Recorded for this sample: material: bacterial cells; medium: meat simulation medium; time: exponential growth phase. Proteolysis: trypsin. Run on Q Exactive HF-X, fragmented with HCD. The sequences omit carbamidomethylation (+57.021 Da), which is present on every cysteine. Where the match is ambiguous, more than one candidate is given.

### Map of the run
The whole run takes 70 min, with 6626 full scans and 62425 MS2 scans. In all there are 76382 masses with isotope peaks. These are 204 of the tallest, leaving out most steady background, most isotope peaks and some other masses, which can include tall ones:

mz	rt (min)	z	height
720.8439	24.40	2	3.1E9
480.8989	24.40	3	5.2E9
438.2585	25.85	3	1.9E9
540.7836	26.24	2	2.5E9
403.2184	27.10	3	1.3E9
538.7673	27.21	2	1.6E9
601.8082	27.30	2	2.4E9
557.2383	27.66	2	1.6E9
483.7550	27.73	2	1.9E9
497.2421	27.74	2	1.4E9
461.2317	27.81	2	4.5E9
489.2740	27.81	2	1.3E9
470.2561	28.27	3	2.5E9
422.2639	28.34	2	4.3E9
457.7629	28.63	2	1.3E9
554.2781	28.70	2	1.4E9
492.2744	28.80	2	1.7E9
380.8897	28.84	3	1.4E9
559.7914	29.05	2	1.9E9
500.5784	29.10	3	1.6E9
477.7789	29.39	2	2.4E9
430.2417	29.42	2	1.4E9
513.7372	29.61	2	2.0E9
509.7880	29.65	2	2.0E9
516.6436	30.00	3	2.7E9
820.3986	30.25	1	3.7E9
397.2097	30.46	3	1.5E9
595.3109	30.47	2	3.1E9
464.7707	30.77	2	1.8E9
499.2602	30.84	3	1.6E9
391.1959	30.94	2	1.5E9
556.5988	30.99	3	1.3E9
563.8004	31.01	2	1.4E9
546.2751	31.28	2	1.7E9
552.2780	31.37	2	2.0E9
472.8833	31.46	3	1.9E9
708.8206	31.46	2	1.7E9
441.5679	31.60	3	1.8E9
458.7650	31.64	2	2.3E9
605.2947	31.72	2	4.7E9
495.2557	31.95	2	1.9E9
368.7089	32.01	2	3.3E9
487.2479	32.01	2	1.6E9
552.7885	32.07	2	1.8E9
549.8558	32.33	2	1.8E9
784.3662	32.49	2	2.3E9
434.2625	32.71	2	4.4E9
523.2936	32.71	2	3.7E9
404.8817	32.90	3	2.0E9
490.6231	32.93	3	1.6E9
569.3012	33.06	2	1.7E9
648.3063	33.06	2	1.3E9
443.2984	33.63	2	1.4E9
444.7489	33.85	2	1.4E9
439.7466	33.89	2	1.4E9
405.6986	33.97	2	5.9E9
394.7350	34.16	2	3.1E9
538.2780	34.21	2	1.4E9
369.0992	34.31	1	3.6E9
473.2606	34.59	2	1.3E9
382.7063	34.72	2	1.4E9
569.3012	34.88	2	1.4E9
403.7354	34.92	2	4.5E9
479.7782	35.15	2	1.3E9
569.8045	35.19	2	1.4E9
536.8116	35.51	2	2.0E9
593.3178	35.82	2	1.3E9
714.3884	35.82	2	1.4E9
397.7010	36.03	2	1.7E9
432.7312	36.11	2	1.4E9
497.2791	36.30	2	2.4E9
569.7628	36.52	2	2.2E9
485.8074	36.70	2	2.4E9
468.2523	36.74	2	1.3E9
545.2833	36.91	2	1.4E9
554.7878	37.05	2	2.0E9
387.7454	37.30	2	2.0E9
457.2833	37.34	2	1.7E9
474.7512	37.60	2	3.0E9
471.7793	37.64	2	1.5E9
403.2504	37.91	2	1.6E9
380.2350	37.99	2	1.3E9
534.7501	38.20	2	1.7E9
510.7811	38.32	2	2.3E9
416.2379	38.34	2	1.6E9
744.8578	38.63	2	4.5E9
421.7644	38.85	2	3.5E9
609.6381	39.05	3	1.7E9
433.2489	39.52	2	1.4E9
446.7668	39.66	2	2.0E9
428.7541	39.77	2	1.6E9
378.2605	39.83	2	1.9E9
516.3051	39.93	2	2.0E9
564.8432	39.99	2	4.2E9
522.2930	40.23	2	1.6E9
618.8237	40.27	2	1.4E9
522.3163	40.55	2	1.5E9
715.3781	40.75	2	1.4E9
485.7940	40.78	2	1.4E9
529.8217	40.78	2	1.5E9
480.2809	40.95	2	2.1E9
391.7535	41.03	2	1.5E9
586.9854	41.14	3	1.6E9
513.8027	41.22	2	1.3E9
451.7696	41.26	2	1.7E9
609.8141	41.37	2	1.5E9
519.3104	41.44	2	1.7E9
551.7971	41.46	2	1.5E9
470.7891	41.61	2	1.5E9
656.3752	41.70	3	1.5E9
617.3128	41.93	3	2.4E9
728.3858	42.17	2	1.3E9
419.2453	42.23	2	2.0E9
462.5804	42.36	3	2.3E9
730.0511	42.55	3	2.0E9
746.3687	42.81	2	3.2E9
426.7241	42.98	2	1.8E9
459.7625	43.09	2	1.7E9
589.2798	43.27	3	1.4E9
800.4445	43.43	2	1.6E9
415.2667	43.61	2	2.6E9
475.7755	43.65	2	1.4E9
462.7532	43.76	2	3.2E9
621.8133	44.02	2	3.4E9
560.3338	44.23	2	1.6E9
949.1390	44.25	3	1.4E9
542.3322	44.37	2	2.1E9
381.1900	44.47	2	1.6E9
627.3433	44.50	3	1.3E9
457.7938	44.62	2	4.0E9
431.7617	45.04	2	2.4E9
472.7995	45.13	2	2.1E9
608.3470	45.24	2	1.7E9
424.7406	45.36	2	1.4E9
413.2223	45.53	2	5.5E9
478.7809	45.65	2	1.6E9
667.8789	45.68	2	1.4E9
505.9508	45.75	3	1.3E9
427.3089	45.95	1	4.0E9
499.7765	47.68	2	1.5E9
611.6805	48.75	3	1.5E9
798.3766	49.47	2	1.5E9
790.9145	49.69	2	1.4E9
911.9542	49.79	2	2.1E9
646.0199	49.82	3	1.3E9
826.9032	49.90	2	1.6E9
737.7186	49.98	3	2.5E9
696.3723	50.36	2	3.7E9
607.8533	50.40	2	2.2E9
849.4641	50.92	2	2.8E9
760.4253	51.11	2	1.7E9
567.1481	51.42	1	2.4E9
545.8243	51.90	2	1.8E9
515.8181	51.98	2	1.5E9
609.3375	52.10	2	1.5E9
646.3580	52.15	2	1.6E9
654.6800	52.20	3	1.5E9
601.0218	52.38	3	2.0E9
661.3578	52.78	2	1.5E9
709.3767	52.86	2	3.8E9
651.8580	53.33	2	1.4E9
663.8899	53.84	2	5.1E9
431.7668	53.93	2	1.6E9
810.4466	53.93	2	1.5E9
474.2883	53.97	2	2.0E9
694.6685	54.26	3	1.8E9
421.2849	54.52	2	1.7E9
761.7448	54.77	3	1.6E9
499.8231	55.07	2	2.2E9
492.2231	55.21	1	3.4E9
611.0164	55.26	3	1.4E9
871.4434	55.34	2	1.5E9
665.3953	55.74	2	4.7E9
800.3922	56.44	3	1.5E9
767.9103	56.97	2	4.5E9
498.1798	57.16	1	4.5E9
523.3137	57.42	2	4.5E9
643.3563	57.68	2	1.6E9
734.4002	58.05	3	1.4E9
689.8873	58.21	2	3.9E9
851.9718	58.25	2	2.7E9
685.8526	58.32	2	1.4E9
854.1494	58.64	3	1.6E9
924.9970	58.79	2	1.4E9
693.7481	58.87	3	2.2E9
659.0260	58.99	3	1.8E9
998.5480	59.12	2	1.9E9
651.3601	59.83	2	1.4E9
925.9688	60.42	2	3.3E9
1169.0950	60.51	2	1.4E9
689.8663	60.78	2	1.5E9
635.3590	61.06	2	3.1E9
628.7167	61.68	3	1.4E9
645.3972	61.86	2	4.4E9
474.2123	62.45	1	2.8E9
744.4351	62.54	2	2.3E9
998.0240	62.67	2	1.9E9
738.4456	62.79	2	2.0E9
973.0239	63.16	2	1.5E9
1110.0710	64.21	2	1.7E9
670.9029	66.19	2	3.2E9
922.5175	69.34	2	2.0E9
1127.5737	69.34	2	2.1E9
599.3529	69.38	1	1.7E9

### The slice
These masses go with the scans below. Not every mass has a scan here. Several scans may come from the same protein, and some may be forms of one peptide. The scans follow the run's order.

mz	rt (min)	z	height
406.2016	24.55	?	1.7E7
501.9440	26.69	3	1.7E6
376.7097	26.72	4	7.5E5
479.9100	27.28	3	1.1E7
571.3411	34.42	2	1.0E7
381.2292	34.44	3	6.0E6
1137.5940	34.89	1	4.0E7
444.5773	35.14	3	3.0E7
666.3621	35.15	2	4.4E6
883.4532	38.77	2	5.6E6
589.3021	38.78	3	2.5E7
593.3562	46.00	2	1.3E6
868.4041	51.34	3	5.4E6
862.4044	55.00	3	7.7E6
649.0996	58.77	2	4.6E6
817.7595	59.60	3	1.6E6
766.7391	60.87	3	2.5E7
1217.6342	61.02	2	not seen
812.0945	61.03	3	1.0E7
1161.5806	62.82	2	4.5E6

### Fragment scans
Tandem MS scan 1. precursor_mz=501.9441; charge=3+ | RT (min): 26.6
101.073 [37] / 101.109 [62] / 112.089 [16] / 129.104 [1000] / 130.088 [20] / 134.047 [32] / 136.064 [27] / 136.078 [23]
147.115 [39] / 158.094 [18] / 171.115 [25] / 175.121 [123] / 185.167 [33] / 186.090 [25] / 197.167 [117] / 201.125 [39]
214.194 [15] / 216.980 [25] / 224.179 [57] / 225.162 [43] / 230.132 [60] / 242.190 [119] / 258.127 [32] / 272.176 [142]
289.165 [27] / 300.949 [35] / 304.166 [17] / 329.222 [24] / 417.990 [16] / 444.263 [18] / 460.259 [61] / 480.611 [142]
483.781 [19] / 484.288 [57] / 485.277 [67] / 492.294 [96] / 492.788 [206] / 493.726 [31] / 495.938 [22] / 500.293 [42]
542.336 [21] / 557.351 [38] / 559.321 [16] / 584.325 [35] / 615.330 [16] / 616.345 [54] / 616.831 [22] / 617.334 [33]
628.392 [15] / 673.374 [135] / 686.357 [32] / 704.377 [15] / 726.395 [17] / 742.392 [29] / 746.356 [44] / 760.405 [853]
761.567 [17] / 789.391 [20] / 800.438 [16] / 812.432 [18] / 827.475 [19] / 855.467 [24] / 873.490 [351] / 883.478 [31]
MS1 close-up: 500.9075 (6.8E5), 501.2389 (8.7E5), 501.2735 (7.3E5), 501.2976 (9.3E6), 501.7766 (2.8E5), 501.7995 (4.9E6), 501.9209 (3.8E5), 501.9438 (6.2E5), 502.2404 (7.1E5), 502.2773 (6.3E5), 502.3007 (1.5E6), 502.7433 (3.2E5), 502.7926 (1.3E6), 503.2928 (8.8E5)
Fragment annotation: 101.109: Imm-K | 112.089: Imm-R-NH3 | 158.094: y1-NH3 | 175.121: y1 | 272.176: y2 | 444.263: b4 | 480.611: prec-CH4SO(3+) | 495.938: prec-H2O(3+) | 500.293: y4 | 557.351: b5 | 616.831: b11(2+) | 617.334: b11(2+) 13C | 628.392: y5 | 726.395: y6-NH3 | 800.438: y7 | 883.478: y8-CH4SO
First choice: RVSTLM[+15.9949]GDKVEPR
Conf.: good
Probable co-eluting peptide: KISGGVGVER, 2+, precursor 501.30. Ions: 242.190: b2 | 304.166: y2 | 329.222: b3 | 460.259: y4 | 542.336: b6 | 673.374: y7 | 760.405: y8 | 827.475: b9 | 873.490: y9

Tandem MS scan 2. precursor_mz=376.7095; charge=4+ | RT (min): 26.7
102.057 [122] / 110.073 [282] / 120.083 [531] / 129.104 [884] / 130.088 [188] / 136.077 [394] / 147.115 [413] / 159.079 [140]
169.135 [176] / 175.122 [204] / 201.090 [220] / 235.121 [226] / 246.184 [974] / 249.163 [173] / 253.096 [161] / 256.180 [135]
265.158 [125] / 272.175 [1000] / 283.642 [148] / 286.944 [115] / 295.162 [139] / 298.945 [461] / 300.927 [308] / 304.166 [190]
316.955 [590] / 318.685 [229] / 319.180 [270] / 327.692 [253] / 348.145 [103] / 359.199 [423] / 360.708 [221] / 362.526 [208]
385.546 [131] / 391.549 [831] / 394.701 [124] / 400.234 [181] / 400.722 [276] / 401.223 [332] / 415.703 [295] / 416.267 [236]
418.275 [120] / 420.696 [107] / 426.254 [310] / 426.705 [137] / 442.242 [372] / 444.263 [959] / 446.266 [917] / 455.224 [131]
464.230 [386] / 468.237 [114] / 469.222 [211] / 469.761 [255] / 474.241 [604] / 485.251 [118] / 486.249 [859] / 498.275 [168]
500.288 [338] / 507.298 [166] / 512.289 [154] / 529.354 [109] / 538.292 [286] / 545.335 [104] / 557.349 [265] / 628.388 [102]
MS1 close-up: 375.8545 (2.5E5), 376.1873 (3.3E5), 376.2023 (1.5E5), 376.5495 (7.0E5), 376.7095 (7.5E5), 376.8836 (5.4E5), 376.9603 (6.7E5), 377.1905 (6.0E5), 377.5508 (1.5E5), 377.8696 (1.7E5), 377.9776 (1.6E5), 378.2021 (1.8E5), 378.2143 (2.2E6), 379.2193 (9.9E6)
Same neutral mass as scan 1, in a different charge state and at about the same time. The peaks in common include that scan's b4, b5, y1, y2, y4 and y5.
Fragment annotation: 102.057: Imm-E | 120.083: b2-NH3(2+) | 175.122: y1 | 256.180: b2 | 272.175: y2 | 360.708: prec-CH4SO(4+) | 400.722: y7(2+) | 401.223: y3 | 416.267: a4 | 426.254: b4-H2O | 442.242: y8-CH4SO(2+) | 444.263: b4 | 474.241: y8(2+) | 500.288: y4 | 529.354: a5 | 557.349: b5 | 628.388: y5
First choice: RVSTLM[+15.9949]GDKVEPR
Conf.: firm

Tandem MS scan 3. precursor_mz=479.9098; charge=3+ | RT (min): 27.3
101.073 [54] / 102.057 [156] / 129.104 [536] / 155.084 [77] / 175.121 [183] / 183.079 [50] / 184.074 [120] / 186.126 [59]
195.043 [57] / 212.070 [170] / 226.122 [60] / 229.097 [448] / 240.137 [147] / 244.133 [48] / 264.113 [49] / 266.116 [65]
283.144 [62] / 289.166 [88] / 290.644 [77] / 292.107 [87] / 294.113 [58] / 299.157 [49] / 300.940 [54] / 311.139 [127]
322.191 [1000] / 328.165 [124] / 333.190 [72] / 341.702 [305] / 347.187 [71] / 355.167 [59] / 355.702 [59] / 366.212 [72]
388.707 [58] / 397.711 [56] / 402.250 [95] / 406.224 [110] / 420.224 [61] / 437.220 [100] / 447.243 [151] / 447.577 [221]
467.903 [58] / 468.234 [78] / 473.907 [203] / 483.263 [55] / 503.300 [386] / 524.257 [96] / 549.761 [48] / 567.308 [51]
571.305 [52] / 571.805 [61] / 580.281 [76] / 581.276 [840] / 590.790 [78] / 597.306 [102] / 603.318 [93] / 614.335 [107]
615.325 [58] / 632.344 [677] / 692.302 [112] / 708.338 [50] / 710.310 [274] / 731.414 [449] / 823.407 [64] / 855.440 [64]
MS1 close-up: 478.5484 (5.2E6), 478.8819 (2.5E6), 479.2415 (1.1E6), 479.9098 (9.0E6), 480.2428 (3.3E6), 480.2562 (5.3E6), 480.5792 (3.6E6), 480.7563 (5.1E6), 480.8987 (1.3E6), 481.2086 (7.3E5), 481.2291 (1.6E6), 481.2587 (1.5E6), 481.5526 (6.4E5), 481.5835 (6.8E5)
Fragment annotation: 102.057: a1 | 175.121: y1 | 240.137: b2-H2O | 299.157: b5-H2O(2+) | 322.191: y2 | 355.167: b3-H2O | 355.702: b6-H2O(2+) | 420.224: b7-H2O(2+) | 437.220: y3 | 473.907: prec-H2O(3+) | 483.263: b4-H2O | 524.257: y4 | 549.761: b10-H2O(2+) | 581.276: y5 | 590.790: y10(2+) | 597.306: b5-H2O | 823.407: y7
First choice: EKDKNLEGSDFR
Conf.: firm
Probable co-eluting peptide: NNVETLNR, 2+, precursor 480.26. Ions: 229.097: b2 | 289.166: y2 | 328.165: b3 | 402.250: y3 | 503.300: y4 | 632.344: y5 | 731.414: y6

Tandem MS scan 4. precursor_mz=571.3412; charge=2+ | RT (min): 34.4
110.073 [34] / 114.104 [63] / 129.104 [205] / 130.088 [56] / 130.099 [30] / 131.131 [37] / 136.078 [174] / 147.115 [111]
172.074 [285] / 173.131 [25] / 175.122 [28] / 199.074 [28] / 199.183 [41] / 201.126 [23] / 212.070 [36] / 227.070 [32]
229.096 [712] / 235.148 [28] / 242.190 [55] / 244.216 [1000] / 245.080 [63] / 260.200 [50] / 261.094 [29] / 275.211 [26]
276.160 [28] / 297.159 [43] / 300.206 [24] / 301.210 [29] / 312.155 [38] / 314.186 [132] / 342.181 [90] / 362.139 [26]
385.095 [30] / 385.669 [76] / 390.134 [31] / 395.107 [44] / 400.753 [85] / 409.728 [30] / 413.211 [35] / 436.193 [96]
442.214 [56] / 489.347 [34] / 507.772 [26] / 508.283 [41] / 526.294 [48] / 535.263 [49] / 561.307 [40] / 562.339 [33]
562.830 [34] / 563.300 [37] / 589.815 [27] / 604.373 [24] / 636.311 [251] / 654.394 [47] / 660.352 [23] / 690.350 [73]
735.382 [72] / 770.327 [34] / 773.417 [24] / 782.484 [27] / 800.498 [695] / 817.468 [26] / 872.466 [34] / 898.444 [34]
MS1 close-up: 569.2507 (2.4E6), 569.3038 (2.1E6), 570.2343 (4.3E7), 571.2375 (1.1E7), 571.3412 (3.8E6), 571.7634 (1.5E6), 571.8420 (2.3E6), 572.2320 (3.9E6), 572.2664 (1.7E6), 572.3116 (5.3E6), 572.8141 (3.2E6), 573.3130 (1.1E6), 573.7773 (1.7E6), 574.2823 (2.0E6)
Fragment annotation: 129.104: y1-H2O | 130.088: y1-NH3 | 147.115: y1 | 172.074: b2 | 212.070: b3-NH3 | 229.096: b3 | 242.190: int. LK | 275.211: y2 | 314.186: a4 | 342.181: b4 | 400.753: y7(2+) | 413.211: int. PVDT | 489.347: y4 | 526.294: int. PVDTL | 562.339: prec-H2O(2+) | 562.830: prec-NH3(2+) | 604.373: y5 | 636.311: b7-NH3 | 654.394: int. PVDTLK | 782.484: y7-H2O | 800.498: y7
First choice: NGGIPVDTLKK
Conf.: firm
Probable co-eluting peptide: EDYVTVCEK, 2+, precursor 571.77. Ions: 245.080: b2 | 276.160: y2 | 436.193: y3 | 535.263: y4 | 735.382: y6 | 898.444: y7

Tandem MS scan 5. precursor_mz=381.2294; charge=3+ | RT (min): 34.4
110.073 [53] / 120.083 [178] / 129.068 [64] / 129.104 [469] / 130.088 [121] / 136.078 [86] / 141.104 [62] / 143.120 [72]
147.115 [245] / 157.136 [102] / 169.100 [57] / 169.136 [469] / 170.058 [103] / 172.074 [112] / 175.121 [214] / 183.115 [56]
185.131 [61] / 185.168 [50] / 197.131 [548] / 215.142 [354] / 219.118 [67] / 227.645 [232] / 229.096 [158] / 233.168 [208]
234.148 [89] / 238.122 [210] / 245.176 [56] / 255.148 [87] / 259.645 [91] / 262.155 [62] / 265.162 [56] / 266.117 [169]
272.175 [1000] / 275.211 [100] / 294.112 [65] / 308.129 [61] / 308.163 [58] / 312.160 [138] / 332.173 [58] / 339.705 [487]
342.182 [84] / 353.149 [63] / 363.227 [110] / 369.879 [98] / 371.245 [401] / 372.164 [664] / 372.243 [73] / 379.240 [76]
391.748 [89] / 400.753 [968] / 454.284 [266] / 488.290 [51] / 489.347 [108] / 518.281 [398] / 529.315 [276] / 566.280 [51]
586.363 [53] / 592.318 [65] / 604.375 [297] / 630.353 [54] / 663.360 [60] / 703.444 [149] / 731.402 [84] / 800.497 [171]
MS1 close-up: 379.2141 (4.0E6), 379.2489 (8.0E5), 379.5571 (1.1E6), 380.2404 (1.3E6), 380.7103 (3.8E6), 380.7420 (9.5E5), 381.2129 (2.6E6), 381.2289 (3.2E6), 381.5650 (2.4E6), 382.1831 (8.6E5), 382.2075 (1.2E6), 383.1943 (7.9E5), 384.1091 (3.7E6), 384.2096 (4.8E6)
The same neutral mass as scan 4, in a different charge state and at about the same time. Recurring here: scan 4's b3, b4, y1, y2, y4, y5, y7 and y7(2+).
Fragment annotation: 129.104: y1-H2O | 130.088: y1-NH3 | 147.115: y1 | 172.074: b2 | 229.096: b3 | 245.176: y4(2+) | 275.211: y2 | 312.160: int. PVD | 342.182: b4 | 391.748: y7-H2O(2+) | 400.753: y7(2+) | 489.347: y4 | 586.363: y5-H2O | 604.375: y5 | 703.444: y6 | 800.497: y7
First choice: NGGIPVDTLKK
Conf.: firm

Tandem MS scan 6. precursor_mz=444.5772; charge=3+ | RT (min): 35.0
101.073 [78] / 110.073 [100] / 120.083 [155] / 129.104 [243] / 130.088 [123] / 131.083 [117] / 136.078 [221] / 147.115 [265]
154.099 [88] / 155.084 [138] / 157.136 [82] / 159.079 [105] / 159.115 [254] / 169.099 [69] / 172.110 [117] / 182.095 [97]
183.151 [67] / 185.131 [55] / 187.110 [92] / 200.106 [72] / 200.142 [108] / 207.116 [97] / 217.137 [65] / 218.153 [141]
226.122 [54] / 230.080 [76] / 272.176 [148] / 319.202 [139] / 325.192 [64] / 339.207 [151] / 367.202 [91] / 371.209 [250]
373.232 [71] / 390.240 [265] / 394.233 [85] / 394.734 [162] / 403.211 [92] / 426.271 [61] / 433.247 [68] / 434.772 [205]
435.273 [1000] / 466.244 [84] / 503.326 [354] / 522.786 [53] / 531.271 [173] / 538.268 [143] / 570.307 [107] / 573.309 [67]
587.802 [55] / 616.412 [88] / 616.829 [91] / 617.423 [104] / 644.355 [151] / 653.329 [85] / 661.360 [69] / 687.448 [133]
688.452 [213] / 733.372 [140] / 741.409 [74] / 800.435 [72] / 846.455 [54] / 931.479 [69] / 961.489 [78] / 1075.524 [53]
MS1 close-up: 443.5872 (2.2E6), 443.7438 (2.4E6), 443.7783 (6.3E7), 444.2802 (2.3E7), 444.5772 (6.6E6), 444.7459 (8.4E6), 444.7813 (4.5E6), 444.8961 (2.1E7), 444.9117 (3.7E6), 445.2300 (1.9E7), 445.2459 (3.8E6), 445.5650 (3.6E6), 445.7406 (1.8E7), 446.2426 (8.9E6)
Fragment annotation: 159.115: a2 | 169.099: b2-H2O | 187.110: b2 | 272.176: y2 | 466.244: y8(2+) | 522.786: y9(2+) | 573.309: y10(2+) | 616.829: y11(2+) | 800.435: y7 | 931.479: y8
First choice: VSTLMGDKVEPR
Conf.: good
Probable co-eluting peptide: ASVNDLYHNATK, 3+, precursor 444.90. Ions: 147.115: y1 | 159.079: b2 | 319.202: y3 | 433.247: y4 | 570.307: y5 | 733.372: y6 | 846.455: y7 | 961.489: y8 | 1075.524: y9

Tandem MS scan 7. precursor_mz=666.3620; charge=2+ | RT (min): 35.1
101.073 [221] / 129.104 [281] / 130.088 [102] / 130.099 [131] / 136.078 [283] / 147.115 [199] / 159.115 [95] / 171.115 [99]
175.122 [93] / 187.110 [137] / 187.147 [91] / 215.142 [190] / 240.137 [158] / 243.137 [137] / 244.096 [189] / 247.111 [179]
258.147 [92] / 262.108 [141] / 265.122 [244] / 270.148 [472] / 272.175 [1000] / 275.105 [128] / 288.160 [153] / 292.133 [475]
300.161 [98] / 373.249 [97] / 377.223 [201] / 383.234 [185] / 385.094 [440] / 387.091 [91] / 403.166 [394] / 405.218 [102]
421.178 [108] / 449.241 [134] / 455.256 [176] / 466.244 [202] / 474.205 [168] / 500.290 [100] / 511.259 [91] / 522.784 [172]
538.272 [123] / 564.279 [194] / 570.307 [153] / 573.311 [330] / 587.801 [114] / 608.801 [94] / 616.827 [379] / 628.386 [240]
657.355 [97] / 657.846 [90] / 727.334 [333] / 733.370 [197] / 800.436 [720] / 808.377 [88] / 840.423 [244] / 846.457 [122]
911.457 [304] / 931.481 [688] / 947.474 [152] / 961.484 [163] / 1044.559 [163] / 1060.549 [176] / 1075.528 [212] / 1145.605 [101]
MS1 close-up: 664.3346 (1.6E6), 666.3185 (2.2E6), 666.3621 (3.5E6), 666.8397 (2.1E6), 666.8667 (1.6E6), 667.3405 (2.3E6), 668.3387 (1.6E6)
Same neutral mass as scan 6, in a different charge state and at about the same time. Shared peaks include that scan's b2, y2, y7, y8, y8(2+), y9(2+), y10(2+) and y11(2+).
Fragment annotation: 159.115: a2 | 175.122: y1 | 187.110: b2 | 187.147: int. TL-CO | 215.142: int. TL | 270.148: b3-H2O | 272.175: y2 | 288.160: b3 | 383.234: b4-H2O | 466.244: y8(2+) | 500.290: y4 | 522.784: y9(2+) | 573.311: y10(2+) | 616.827: y11(2+) | 628.386: y5 | 657.355: prec-H2O(2+) | 657.846: prec-NH3(2+) | 800.436: y7 | 931.481: y8 | 1044.559: y9 | 1060.549: b10 | 1145.605: y10
First choice: VSTLMGDKVEPR
Conf.: firm
Probable co-eluting peptide: EYQALYDSSQK, 2+, precursor 666.32. Ions: 147.115: y1 | 421.178: b3 | 449.241: y4 | 727.334: y6 | 840.423: y7 | 911.457: y8

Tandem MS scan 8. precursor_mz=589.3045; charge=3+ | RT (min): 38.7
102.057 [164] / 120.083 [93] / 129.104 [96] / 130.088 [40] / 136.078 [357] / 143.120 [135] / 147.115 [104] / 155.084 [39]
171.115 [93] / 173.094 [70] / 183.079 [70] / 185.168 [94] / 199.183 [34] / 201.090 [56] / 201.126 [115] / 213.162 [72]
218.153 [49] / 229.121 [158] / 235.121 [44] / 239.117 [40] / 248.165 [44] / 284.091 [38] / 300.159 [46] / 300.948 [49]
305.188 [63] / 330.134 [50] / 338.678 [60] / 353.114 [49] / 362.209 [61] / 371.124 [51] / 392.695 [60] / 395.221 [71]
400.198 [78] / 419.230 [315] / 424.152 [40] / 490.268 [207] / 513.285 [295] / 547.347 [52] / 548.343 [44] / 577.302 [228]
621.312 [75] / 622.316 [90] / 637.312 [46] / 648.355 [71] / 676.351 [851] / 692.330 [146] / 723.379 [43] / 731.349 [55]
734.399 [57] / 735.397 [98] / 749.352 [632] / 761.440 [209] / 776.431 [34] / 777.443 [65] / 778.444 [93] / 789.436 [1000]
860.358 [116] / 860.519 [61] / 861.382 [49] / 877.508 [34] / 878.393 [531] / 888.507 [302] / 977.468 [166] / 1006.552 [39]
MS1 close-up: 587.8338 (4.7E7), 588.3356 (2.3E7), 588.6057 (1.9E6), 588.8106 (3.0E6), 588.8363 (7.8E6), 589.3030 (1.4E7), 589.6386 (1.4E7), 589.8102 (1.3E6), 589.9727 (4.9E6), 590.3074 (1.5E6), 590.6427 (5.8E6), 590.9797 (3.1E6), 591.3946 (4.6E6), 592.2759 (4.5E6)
Fragment annotation: 102.057: Imm-E | 129.104: y1-H2O | 130.088: y1-NH3 | 136.078: Imm-Y | 147.115: y1 | 173.094: y4-NH3(2+) | 185.168: int. LV-CO | 201.126: y2-NH3 | 213.162: int. LV | 218.153: y2 | 229.121: int. VE | 305.188: y3 | 338.678: b5(2+) | 362.209: y4 | 395.221: b6(2+) | 400.198: b3 | 419.230: y5 | 490.268: y6 | 513.285: b4 | 577.302: y7 | 648.355: a5 | 676.351: b5 | 692.330: y8 | 749.352: y9 | 761.440: a6 | 789.436: b6 | 878.393: y10 | 888.507: b7 | 977.468: y11
First choice: RNEIYLVEGDSAGGSAK
Conf.: firm

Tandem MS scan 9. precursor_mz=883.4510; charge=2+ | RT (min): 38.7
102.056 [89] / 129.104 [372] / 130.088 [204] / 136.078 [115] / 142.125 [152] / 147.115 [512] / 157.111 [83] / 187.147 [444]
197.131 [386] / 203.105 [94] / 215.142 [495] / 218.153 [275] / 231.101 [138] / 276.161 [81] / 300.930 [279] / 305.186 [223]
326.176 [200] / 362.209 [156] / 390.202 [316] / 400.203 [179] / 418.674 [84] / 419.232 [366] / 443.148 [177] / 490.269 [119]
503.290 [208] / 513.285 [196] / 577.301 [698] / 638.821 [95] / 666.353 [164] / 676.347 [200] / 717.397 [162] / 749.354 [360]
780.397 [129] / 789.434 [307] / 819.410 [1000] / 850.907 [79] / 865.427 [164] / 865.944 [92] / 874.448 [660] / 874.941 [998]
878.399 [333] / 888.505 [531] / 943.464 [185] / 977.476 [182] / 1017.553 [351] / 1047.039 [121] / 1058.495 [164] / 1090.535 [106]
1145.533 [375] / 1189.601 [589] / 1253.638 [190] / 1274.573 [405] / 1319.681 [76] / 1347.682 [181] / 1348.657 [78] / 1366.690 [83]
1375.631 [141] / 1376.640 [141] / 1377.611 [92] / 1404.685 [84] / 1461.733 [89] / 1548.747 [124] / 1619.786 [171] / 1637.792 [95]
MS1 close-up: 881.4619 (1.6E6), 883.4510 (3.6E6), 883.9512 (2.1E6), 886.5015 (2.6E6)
Same neutral mass as scan 8, in a different charge state and at about the same time. Recurring here: scan 8's y3, y4, y5, y6, y7, y9, y10 and y11.
Fragment annotation: 102.056: Imm-E | 129.104: y1-H2O | 130.088: y1-NH3 | 136.078: Imm-Y | 147.115: y1 | 218.153: y2 | 305.186: y3 | 362.209: y4 | 400.203: b3 | 419.232: y5 | 490.269: y6 | 513.285: b4 | 577.301: y7 | 638.821: b11(2+) | 676.347: b5 | 749.354: y9 | 789.434: b6 | 874.448: prec-H2O(2+) | 874.941: prec-NH3(2+) | 878.399: y10 | 888.505: b7 | 977.476: y11 | 1017.553: b8 | 1189.601: b10 | 1319.681: a12 | 1347.682: b12 | 1366.690: y14 | 1404.685: b13 | 1548.747: b15 | 1619.786: b16
First choice: RNEIYLVEGDSAGGSAK
Conf.: firm

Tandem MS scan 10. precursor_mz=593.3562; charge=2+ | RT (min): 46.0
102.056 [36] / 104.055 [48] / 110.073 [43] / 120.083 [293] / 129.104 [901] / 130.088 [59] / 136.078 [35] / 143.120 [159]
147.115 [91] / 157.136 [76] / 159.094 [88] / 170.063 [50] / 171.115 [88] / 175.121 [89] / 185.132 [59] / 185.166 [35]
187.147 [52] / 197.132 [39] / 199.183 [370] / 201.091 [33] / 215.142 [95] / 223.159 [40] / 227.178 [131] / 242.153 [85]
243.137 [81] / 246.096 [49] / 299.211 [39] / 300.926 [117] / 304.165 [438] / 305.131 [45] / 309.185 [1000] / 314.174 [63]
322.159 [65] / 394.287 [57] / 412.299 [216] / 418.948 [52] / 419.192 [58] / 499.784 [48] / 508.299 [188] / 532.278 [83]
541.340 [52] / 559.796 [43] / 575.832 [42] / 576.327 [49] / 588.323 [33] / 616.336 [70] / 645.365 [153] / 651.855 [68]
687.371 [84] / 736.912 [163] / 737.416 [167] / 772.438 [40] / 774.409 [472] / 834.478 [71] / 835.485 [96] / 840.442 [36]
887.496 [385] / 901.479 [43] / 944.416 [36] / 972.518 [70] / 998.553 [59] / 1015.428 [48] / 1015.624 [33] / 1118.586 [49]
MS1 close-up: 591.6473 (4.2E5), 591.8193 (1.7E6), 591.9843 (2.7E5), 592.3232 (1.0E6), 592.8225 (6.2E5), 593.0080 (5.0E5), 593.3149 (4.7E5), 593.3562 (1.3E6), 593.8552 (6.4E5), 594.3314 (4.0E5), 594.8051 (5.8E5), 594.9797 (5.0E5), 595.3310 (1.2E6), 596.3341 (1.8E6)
Fragment annotation: 102.056: Imm-E | 143.120: a2 | 171.115: b2 | 175.121: y1 | 299.211: b3 | 304.165: y2 | 394.287: b4-H2O | 412.299: b4 | 419.192: y3 | 499.784: y8-NH3(2+) | 508.299: y8(2+) | 532.278: y4 | 541.340: b5 | 645.365: y5 | 774.409: y6 | 887.496: y7 | 998.553: y8-NH3
First choice: GLKIELIDER
Conf.: firm

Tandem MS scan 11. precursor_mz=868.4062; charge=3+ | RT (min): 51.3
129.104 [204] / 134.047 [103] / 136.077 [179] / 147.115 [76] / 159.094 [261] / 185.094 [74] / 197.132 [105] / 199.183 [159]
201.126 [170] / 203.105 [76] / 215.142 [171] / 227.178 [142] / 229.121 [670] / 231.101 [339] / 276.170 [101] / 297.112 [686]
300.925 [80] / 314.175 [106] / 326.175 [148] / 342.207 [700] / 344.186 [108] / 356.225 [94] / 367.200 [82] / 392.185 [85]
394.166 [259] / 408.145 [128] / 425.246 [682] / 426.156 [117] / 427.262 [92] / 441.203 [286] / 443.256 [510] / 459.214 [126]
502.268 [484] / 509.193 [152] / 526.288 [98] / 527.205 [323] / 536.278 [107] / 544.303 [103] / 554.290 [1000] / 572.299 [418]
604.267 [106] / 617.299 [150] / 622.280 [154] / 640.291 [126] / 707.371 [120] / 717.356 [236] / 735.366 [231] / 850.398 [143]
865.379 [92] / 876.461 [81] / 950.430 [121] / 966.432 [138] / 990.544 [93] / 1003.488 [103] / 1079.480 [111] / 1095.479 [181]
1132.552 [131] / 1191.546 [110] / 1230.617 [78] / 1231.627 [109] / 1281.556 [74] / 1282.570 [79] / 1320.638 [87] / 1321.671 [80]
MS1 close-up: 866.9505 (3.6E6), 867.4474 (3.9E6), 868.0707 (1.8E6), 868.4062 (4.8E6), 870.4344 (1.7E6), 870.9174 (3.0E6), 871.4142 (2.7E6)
Fragment annotation: 136.077: Imm-Y | 159.094: Imm-W | 276.170: y2 | 502.268: y4 | 617.299: y5 | 865.379: y7 | 966.432: y8 | 1079.480: b10 | 1095.479: y9 | 1281.556: y10 | 1282.570: y10 13C | 1320.638: b12
First choice: YKGLGEMNADQLWETTM[+15.9949]DPETR as its M+2 isotope
Conf.: good

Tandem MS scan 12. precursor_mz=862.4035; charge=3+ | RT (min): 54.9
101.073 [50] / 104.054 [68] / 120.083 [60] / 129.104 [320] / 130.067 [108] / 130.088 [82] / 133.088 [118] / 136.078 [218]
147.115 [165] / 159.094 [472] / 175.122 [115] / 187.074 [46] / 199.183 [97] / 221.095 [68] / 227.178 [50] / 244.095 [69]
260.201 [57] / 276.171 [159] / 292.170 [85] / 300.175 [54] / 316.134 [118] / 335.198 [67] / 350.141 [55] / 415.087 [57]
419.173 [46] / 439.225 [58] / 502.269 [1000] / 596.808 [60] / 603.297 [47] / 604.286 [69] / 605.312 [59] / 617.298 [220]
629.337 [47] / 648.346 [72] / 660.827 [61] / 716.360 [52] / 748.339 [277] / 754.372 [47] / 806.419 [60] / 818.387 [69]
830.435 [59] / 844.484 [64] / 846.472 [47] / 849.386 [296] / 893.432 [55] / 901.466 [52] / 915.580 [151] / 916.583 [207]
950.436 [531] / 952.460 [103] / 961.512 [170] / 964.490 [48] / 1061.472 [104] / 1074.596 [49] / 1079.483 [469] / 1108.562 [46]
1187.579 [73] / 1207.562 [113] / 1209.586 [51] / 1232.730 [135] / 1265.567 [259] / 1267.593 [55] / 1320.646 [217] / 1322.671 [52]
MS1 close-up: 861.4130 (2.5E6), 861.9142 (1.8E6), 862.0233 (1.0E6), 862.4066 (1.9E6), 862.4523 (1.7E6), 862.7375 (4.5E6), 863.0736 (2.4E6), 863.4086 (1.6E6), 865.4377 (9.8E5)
Fragment annotation: 101.073: Imm-Q | 104.054: Imm-M | 136.078: Imm-Y | 159.094: Imm-W | 175.122: y1 | 187.074: int. GE | 244.095: int. DQ | 276.171: y2 | 292.170: b2 | 300.175: int. LW | 316.134: int. WE | 502.269: y4 | 604.286: b11(2+) | 617.298: y5 | 648.346: b6 | 660.827: b12(2+) | 748.339: y6 | 818.387: b14(2+) | 849.386: y7 | 893.432: b8 | 950.436: y8 | 1207.562: b11 | 1265.567: y10 | 1320.646: b12
First choice: YKGLGEMNADQLWETTMDPETR
Conf.: firm

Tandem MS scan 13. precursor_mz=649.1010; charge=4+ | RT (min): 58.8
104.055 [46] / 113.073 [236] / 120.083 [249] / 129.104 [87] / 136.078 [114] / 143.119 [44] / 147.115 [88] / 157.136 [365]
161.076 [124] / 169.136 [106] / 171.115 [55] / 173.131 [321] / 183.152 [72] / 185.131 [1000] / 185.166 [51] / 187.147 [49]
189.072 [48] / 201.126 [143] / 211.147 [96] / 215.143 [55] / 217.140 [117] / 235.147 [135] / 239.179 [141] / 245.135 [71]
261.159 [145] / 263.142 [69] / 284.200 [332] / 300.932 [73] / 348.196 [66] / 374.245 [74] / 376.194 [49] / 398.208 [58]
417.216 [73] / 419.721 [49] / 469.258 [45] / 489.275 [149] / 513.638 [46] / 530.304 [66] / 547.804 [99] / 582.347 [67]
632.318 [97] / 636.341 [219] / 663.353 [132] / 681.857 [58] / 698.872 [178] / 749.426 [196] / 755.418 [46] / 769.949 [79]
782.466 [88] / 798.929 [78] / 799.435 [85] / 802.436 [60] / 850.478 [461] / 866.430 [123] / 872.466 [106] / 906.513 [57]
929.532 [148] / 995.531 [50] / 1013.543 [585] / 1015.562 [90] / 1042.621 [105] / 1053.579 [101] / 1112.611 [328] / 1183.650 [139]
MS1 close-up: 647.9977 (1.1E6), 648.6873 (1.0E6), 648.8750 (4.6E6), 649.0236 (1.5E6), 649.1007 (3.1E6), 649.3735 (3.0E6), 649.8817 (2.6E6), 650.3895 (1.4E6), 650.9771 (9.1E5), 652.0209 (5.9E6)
Fragment annotation: 104.055: Imm-M | 120.083: Imm-F | 129.104: y1-H2O | 147.115: y1 | 161.076: a2 | 189.072: b2 | 261.159: y3 | 469.258: y5 | 513.638: y15(3+) | 582.347: y6 | 769.949: y15(2+) | 782.466: y8 | 929.532: y9 | 1042.621: y10
First choice: GMPVGM[+15.9949]HASGIPTAQVIFTVLHAGGK as its M+1 isotope
Conf.: fair
Alternative assignments: GM[+15.9949]PVGMHASGIPTAQVIFTVLHAGGK as its M+1 isotope (speculative)

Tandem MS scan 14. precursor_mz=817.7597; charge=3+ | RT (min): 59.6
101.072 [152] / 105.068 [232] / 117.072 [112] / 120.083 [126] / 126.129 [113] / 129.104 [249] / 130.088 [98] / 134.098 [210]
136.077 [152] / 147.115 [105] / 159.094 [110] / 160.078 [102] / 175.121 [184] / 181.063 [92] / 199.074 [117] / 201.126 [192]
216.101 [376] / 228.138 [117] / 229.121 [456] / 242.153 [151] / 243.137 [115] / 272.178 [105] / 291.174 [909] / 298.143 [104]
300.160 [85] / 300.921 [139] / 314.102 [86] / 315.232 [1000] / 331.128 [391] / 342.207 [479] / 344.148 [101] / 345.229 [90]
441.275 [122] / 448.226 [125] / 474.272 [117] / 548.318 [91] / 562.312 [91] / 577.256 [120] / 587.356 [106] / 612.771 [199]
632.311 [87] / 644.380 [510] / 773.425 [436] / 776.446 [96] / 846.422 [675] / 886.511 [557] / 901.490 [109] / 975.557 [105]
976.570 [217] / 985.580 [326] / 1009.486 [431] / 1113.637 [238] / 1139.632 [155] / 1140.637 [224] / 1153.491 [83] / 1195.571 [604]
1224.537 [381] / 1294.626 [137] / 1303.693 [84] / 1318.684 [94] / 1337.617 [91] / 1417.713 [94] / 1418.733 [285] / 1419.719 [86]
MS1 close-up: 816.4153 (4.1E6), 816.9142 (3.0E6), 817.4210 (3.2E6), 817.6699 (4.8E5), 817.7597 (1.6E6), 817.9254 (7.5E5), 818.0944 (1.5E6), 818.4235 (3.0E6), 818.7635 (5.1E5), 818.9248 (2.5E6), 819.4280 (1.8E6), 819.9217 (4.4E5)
Fragment annotation: 101.072: Imm-Q | 136.077: Imm-Y | 175.121: y1 | 300.160: int. LEG | 342.207: int. VLE | 345.229: y3 | 474.272: y4 | 548.318: y10-H2O(2+) | 577.256: b9(2+) | 587.356: y5 | 612.771: b10(2+) | 632.311: b5 | 644.380: y6 | 773.425: y7 | 886.511: y8 | 985.580: y9 | 1113.637: y10 | 1153.491: b9 | 1224.537: b10 | 1337.617: b11
First choice: KINM[+15.9949]EYNDEAIQVLEGLEAVR as its M+1 isotope
Conf.: firm

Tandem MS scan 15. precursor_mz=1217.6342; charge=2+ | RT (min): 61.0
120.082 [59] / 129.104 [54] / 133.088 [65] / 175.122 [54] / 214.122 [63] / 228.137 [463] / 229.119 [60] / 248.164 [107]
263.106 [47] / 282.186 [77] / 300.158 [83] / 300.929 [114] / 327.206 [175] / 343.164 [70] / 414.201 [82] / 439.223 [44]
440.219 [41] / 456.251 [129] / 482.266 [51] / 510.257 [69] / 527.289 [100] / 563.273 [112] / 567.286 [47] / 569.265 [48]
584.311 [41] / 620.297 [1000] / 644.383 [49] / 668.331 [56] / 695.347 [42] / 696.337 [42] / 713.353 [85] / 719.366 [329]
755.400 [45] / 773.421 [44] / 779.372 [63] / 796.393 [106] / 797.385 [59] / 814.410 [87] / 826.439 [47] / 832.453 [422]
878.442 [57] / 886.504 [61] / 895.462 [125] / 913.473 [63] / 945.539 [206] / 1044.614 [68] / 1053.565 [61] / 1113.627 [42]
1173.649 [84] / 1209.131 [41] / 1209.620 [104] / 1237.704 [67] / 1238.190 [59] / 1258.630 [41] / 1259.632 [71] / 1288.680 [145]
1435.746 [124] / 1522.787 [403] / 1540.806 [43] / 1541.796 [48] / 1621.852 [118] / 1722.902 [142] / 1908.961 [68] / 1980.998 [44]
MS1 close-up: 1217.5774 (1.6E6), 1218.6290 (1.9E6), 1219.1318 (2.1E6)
Fragment annotation: 175.122: y1 | 456.251: y4-H2O | 644.383: y6 | 755.400: y7-H2O | 773.421: y7 | 779.372: b6 | 886.504: y8 | 1113.627: y10 | 1209.131: prec-NH3(2+) | 1541.796: y14
First choice: KINMEYNDEAIQVLEGLEAVR
Conf.: good

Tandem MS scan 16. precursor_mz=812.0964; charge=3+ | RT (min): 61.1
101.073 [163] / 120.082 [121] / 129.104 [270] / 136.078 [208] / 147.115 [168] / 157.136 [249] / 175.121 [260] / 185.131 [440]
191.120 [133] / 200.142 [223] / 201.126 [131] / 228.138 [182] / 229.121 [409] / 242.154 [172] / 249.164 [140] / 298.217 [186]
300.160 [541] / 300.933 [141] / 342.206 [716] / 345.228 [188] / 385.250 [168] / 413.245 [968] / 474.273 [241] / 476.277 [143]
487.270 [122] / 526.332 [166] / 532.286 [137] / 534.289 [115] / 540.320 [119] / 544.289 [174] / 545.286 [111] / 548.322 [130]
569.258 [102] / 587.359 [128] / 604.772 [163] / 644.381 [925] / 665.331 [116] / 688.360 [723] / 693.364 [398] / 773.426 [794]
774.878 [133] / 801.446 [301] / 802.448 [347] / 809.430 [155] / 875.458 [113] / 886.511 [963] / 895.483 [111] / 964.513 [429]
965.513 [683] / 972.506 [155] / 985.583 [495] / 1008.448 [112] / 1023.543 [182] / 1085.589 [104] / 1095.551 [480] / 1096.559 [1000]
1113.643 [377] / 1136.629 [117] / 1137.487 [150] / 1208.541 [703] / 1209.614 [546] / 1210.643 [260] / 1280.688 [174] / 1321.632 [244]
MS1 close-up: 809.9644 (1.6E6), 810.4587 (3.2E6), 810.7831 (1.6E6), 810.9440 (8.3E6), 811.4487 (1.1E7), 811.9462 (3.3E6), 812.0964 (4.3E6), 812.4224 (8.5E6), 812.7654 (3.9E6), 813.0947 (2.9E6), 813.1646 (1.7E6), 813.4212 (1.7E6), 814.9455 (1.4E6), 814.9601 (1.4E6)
The same neutral mass as scan 15, at another charge and at about the same time. The peaks in common include scan 15's y1, y6, y7, y8 and y10.
Fragment annotation: 101.073: Imm-Q | 136.078: Imm-Y | 175.121: y1 | 300.160: int. LEG | 345.228: y3 | 474.273: y4 | 487.270: b4 | 548.322: y10-H2O(2+) | 569.258: b9(2+) | 587.359: y5 | 604.772: b10(2+) | 644.381: y6 | 773.426: y7 | 774.878: b13(2+) | 886.511: y8 | 985.583: y9 | 1008.448: b8 | 1113.643: y10 | 1137.487: b9 | 1208.541: b10 | 1321.632: b11
First choice: KINMEYNDEAIQVLEGLEAVR
Conf.: firm
Probable co-eluting peptide: IDLAIMYLPDESIK, 2+, precursor 810.93. Ions: 147.115: y1 | 229.121: b2 | 342.206: b3 | 413.245: b4 | 476.277: y4 | 526.332: b5 | 688.360: y6 | 801.446: y7 | 964.513: y8 | 1095.551: y9

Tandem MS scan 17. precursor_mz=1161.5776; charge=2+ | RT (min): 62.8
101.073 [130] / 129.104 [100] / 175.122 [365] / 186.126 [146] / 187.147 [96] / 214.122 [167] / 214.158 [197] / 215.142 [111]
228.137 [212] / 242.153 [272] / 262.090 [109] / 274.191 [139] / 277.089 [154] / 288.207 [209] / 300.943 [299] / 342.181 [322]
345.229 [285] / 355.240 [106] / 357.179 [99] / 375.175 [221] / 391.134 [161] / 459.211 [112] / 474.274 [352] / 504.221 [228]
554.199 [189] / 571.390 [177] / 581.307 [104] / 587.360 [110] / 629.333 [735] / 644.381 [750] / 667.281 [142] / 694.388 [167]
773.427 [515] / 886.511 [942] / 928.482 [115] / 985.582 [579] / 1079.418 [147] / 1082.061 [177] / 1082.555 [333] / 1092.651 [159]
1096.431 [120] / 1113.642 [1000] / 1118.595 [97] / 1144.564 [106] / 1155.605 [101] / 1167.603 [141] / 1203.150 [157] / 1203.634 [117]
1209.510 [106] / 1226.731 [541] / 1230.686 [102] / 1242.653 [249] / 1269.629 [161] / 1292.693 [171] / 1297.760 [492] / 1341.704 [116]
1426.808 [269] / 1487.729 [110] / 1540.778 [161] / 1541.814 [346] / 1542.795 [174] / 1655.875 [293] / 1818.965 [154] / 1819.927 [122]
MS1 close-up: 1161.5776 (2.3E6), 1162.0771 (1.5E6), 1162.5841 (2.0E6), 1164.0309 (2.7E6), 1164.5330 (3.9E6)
Against scan 15, this peptide measures about 112.11 Da lighter. Shared peaks include that scan's y1, y6, y7, y8 and y10.
Fragment annotation: 101.073: Imm-Q | 175.122: y1 | 214.158: int. IQ-CO | 228.137: b2 | 242.153: int. IQ | 262.090: int. NM[+15.9949] | 274.191: y2 | 277.089: int. M[+15.9949]E | 345.229: y3 | 375.175: b3 | 391.134: int. NM[+15.9949]E | 474.274: y4 | 504.221: b4 | 554.199: int. NM[+15.9949]EY | 587.360: y5 | 644.381: y6 | 667.281: b5 | 773.427: y7 | 886.511: y8 | 985.582: y9 | 1079.418: b9-NH3 | 1096.431: b9 | 1113.642: y10 | 1226.731: y11 | 1297.760: y12 | 1426.808: y13 | 1655.875: y15 | 1818.965: y16
First choice: INM[+15.9949]EYNDEAIQVLEGLEAVR
Conf.: good

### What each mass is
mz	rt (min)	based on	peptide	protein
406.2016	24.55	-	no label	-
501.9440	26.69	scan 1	RVSTLM[+15.9949]GDKVEPR	parE
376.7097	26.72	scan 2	RVSTLM[+15.9949]GDKVEPR	parE
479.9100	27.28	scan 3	EKDKNLEGSDFR	parE
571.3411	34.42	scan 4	NGGIPVDTLKK	parE
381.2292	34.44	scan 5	NGGIPVDTLKK	parE
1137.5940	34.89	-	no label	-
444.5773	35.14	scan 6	VSTLMGDKVEPR	parE
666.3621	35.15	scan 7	VSTLMGDKVEPR	parE
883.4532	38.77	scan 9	RNEIYLVEGDSAGGSAK	parE
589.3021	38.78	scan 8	RNEIYLVEGDSAGGSAK	parE
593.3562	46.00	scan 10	GLKIELIDER	parE
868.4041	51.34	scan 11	YKGLGEMNADQLWETTM[+15.9949]DPETR as its M+2 isotope	parE
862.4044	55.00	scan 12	YKGLGEMNADQLWETTMDPETR	parE
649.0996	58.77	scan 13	GMPVGM[+15.9949]HASGIPTAQVIFTVLHAGGK as its M+1 isotope (site uncertain)	parE
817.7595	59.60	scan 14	KINM[+15.9949]EYNDEAIQVLEGLEAVR as its M+1 isotope	parE
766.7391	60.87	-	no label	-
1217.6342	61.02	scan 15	KINMEYNDEAIQVLEGLEAVR	parE
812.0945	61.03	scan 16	KINMEYNDEAIQVLEGLEAVR	parE
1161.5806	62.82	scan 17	INM[+15.9949]EYNDEAIQVLEGLEAVR	parE

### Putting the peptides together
- Scans 1, 2, 3, 4, 5, 6, 7, 8, 9, 10, 11, 12, 13, 14, 15, 16 and 17: 10 peptides of DNA topoisomerase 4 subunit B (parE, A0AAW9K0Z8). These scans cover residues 4-24, 80-105, 149-159, 203-212, 307-318, 423-439, 577-598 and 614-626 of its 671 residues.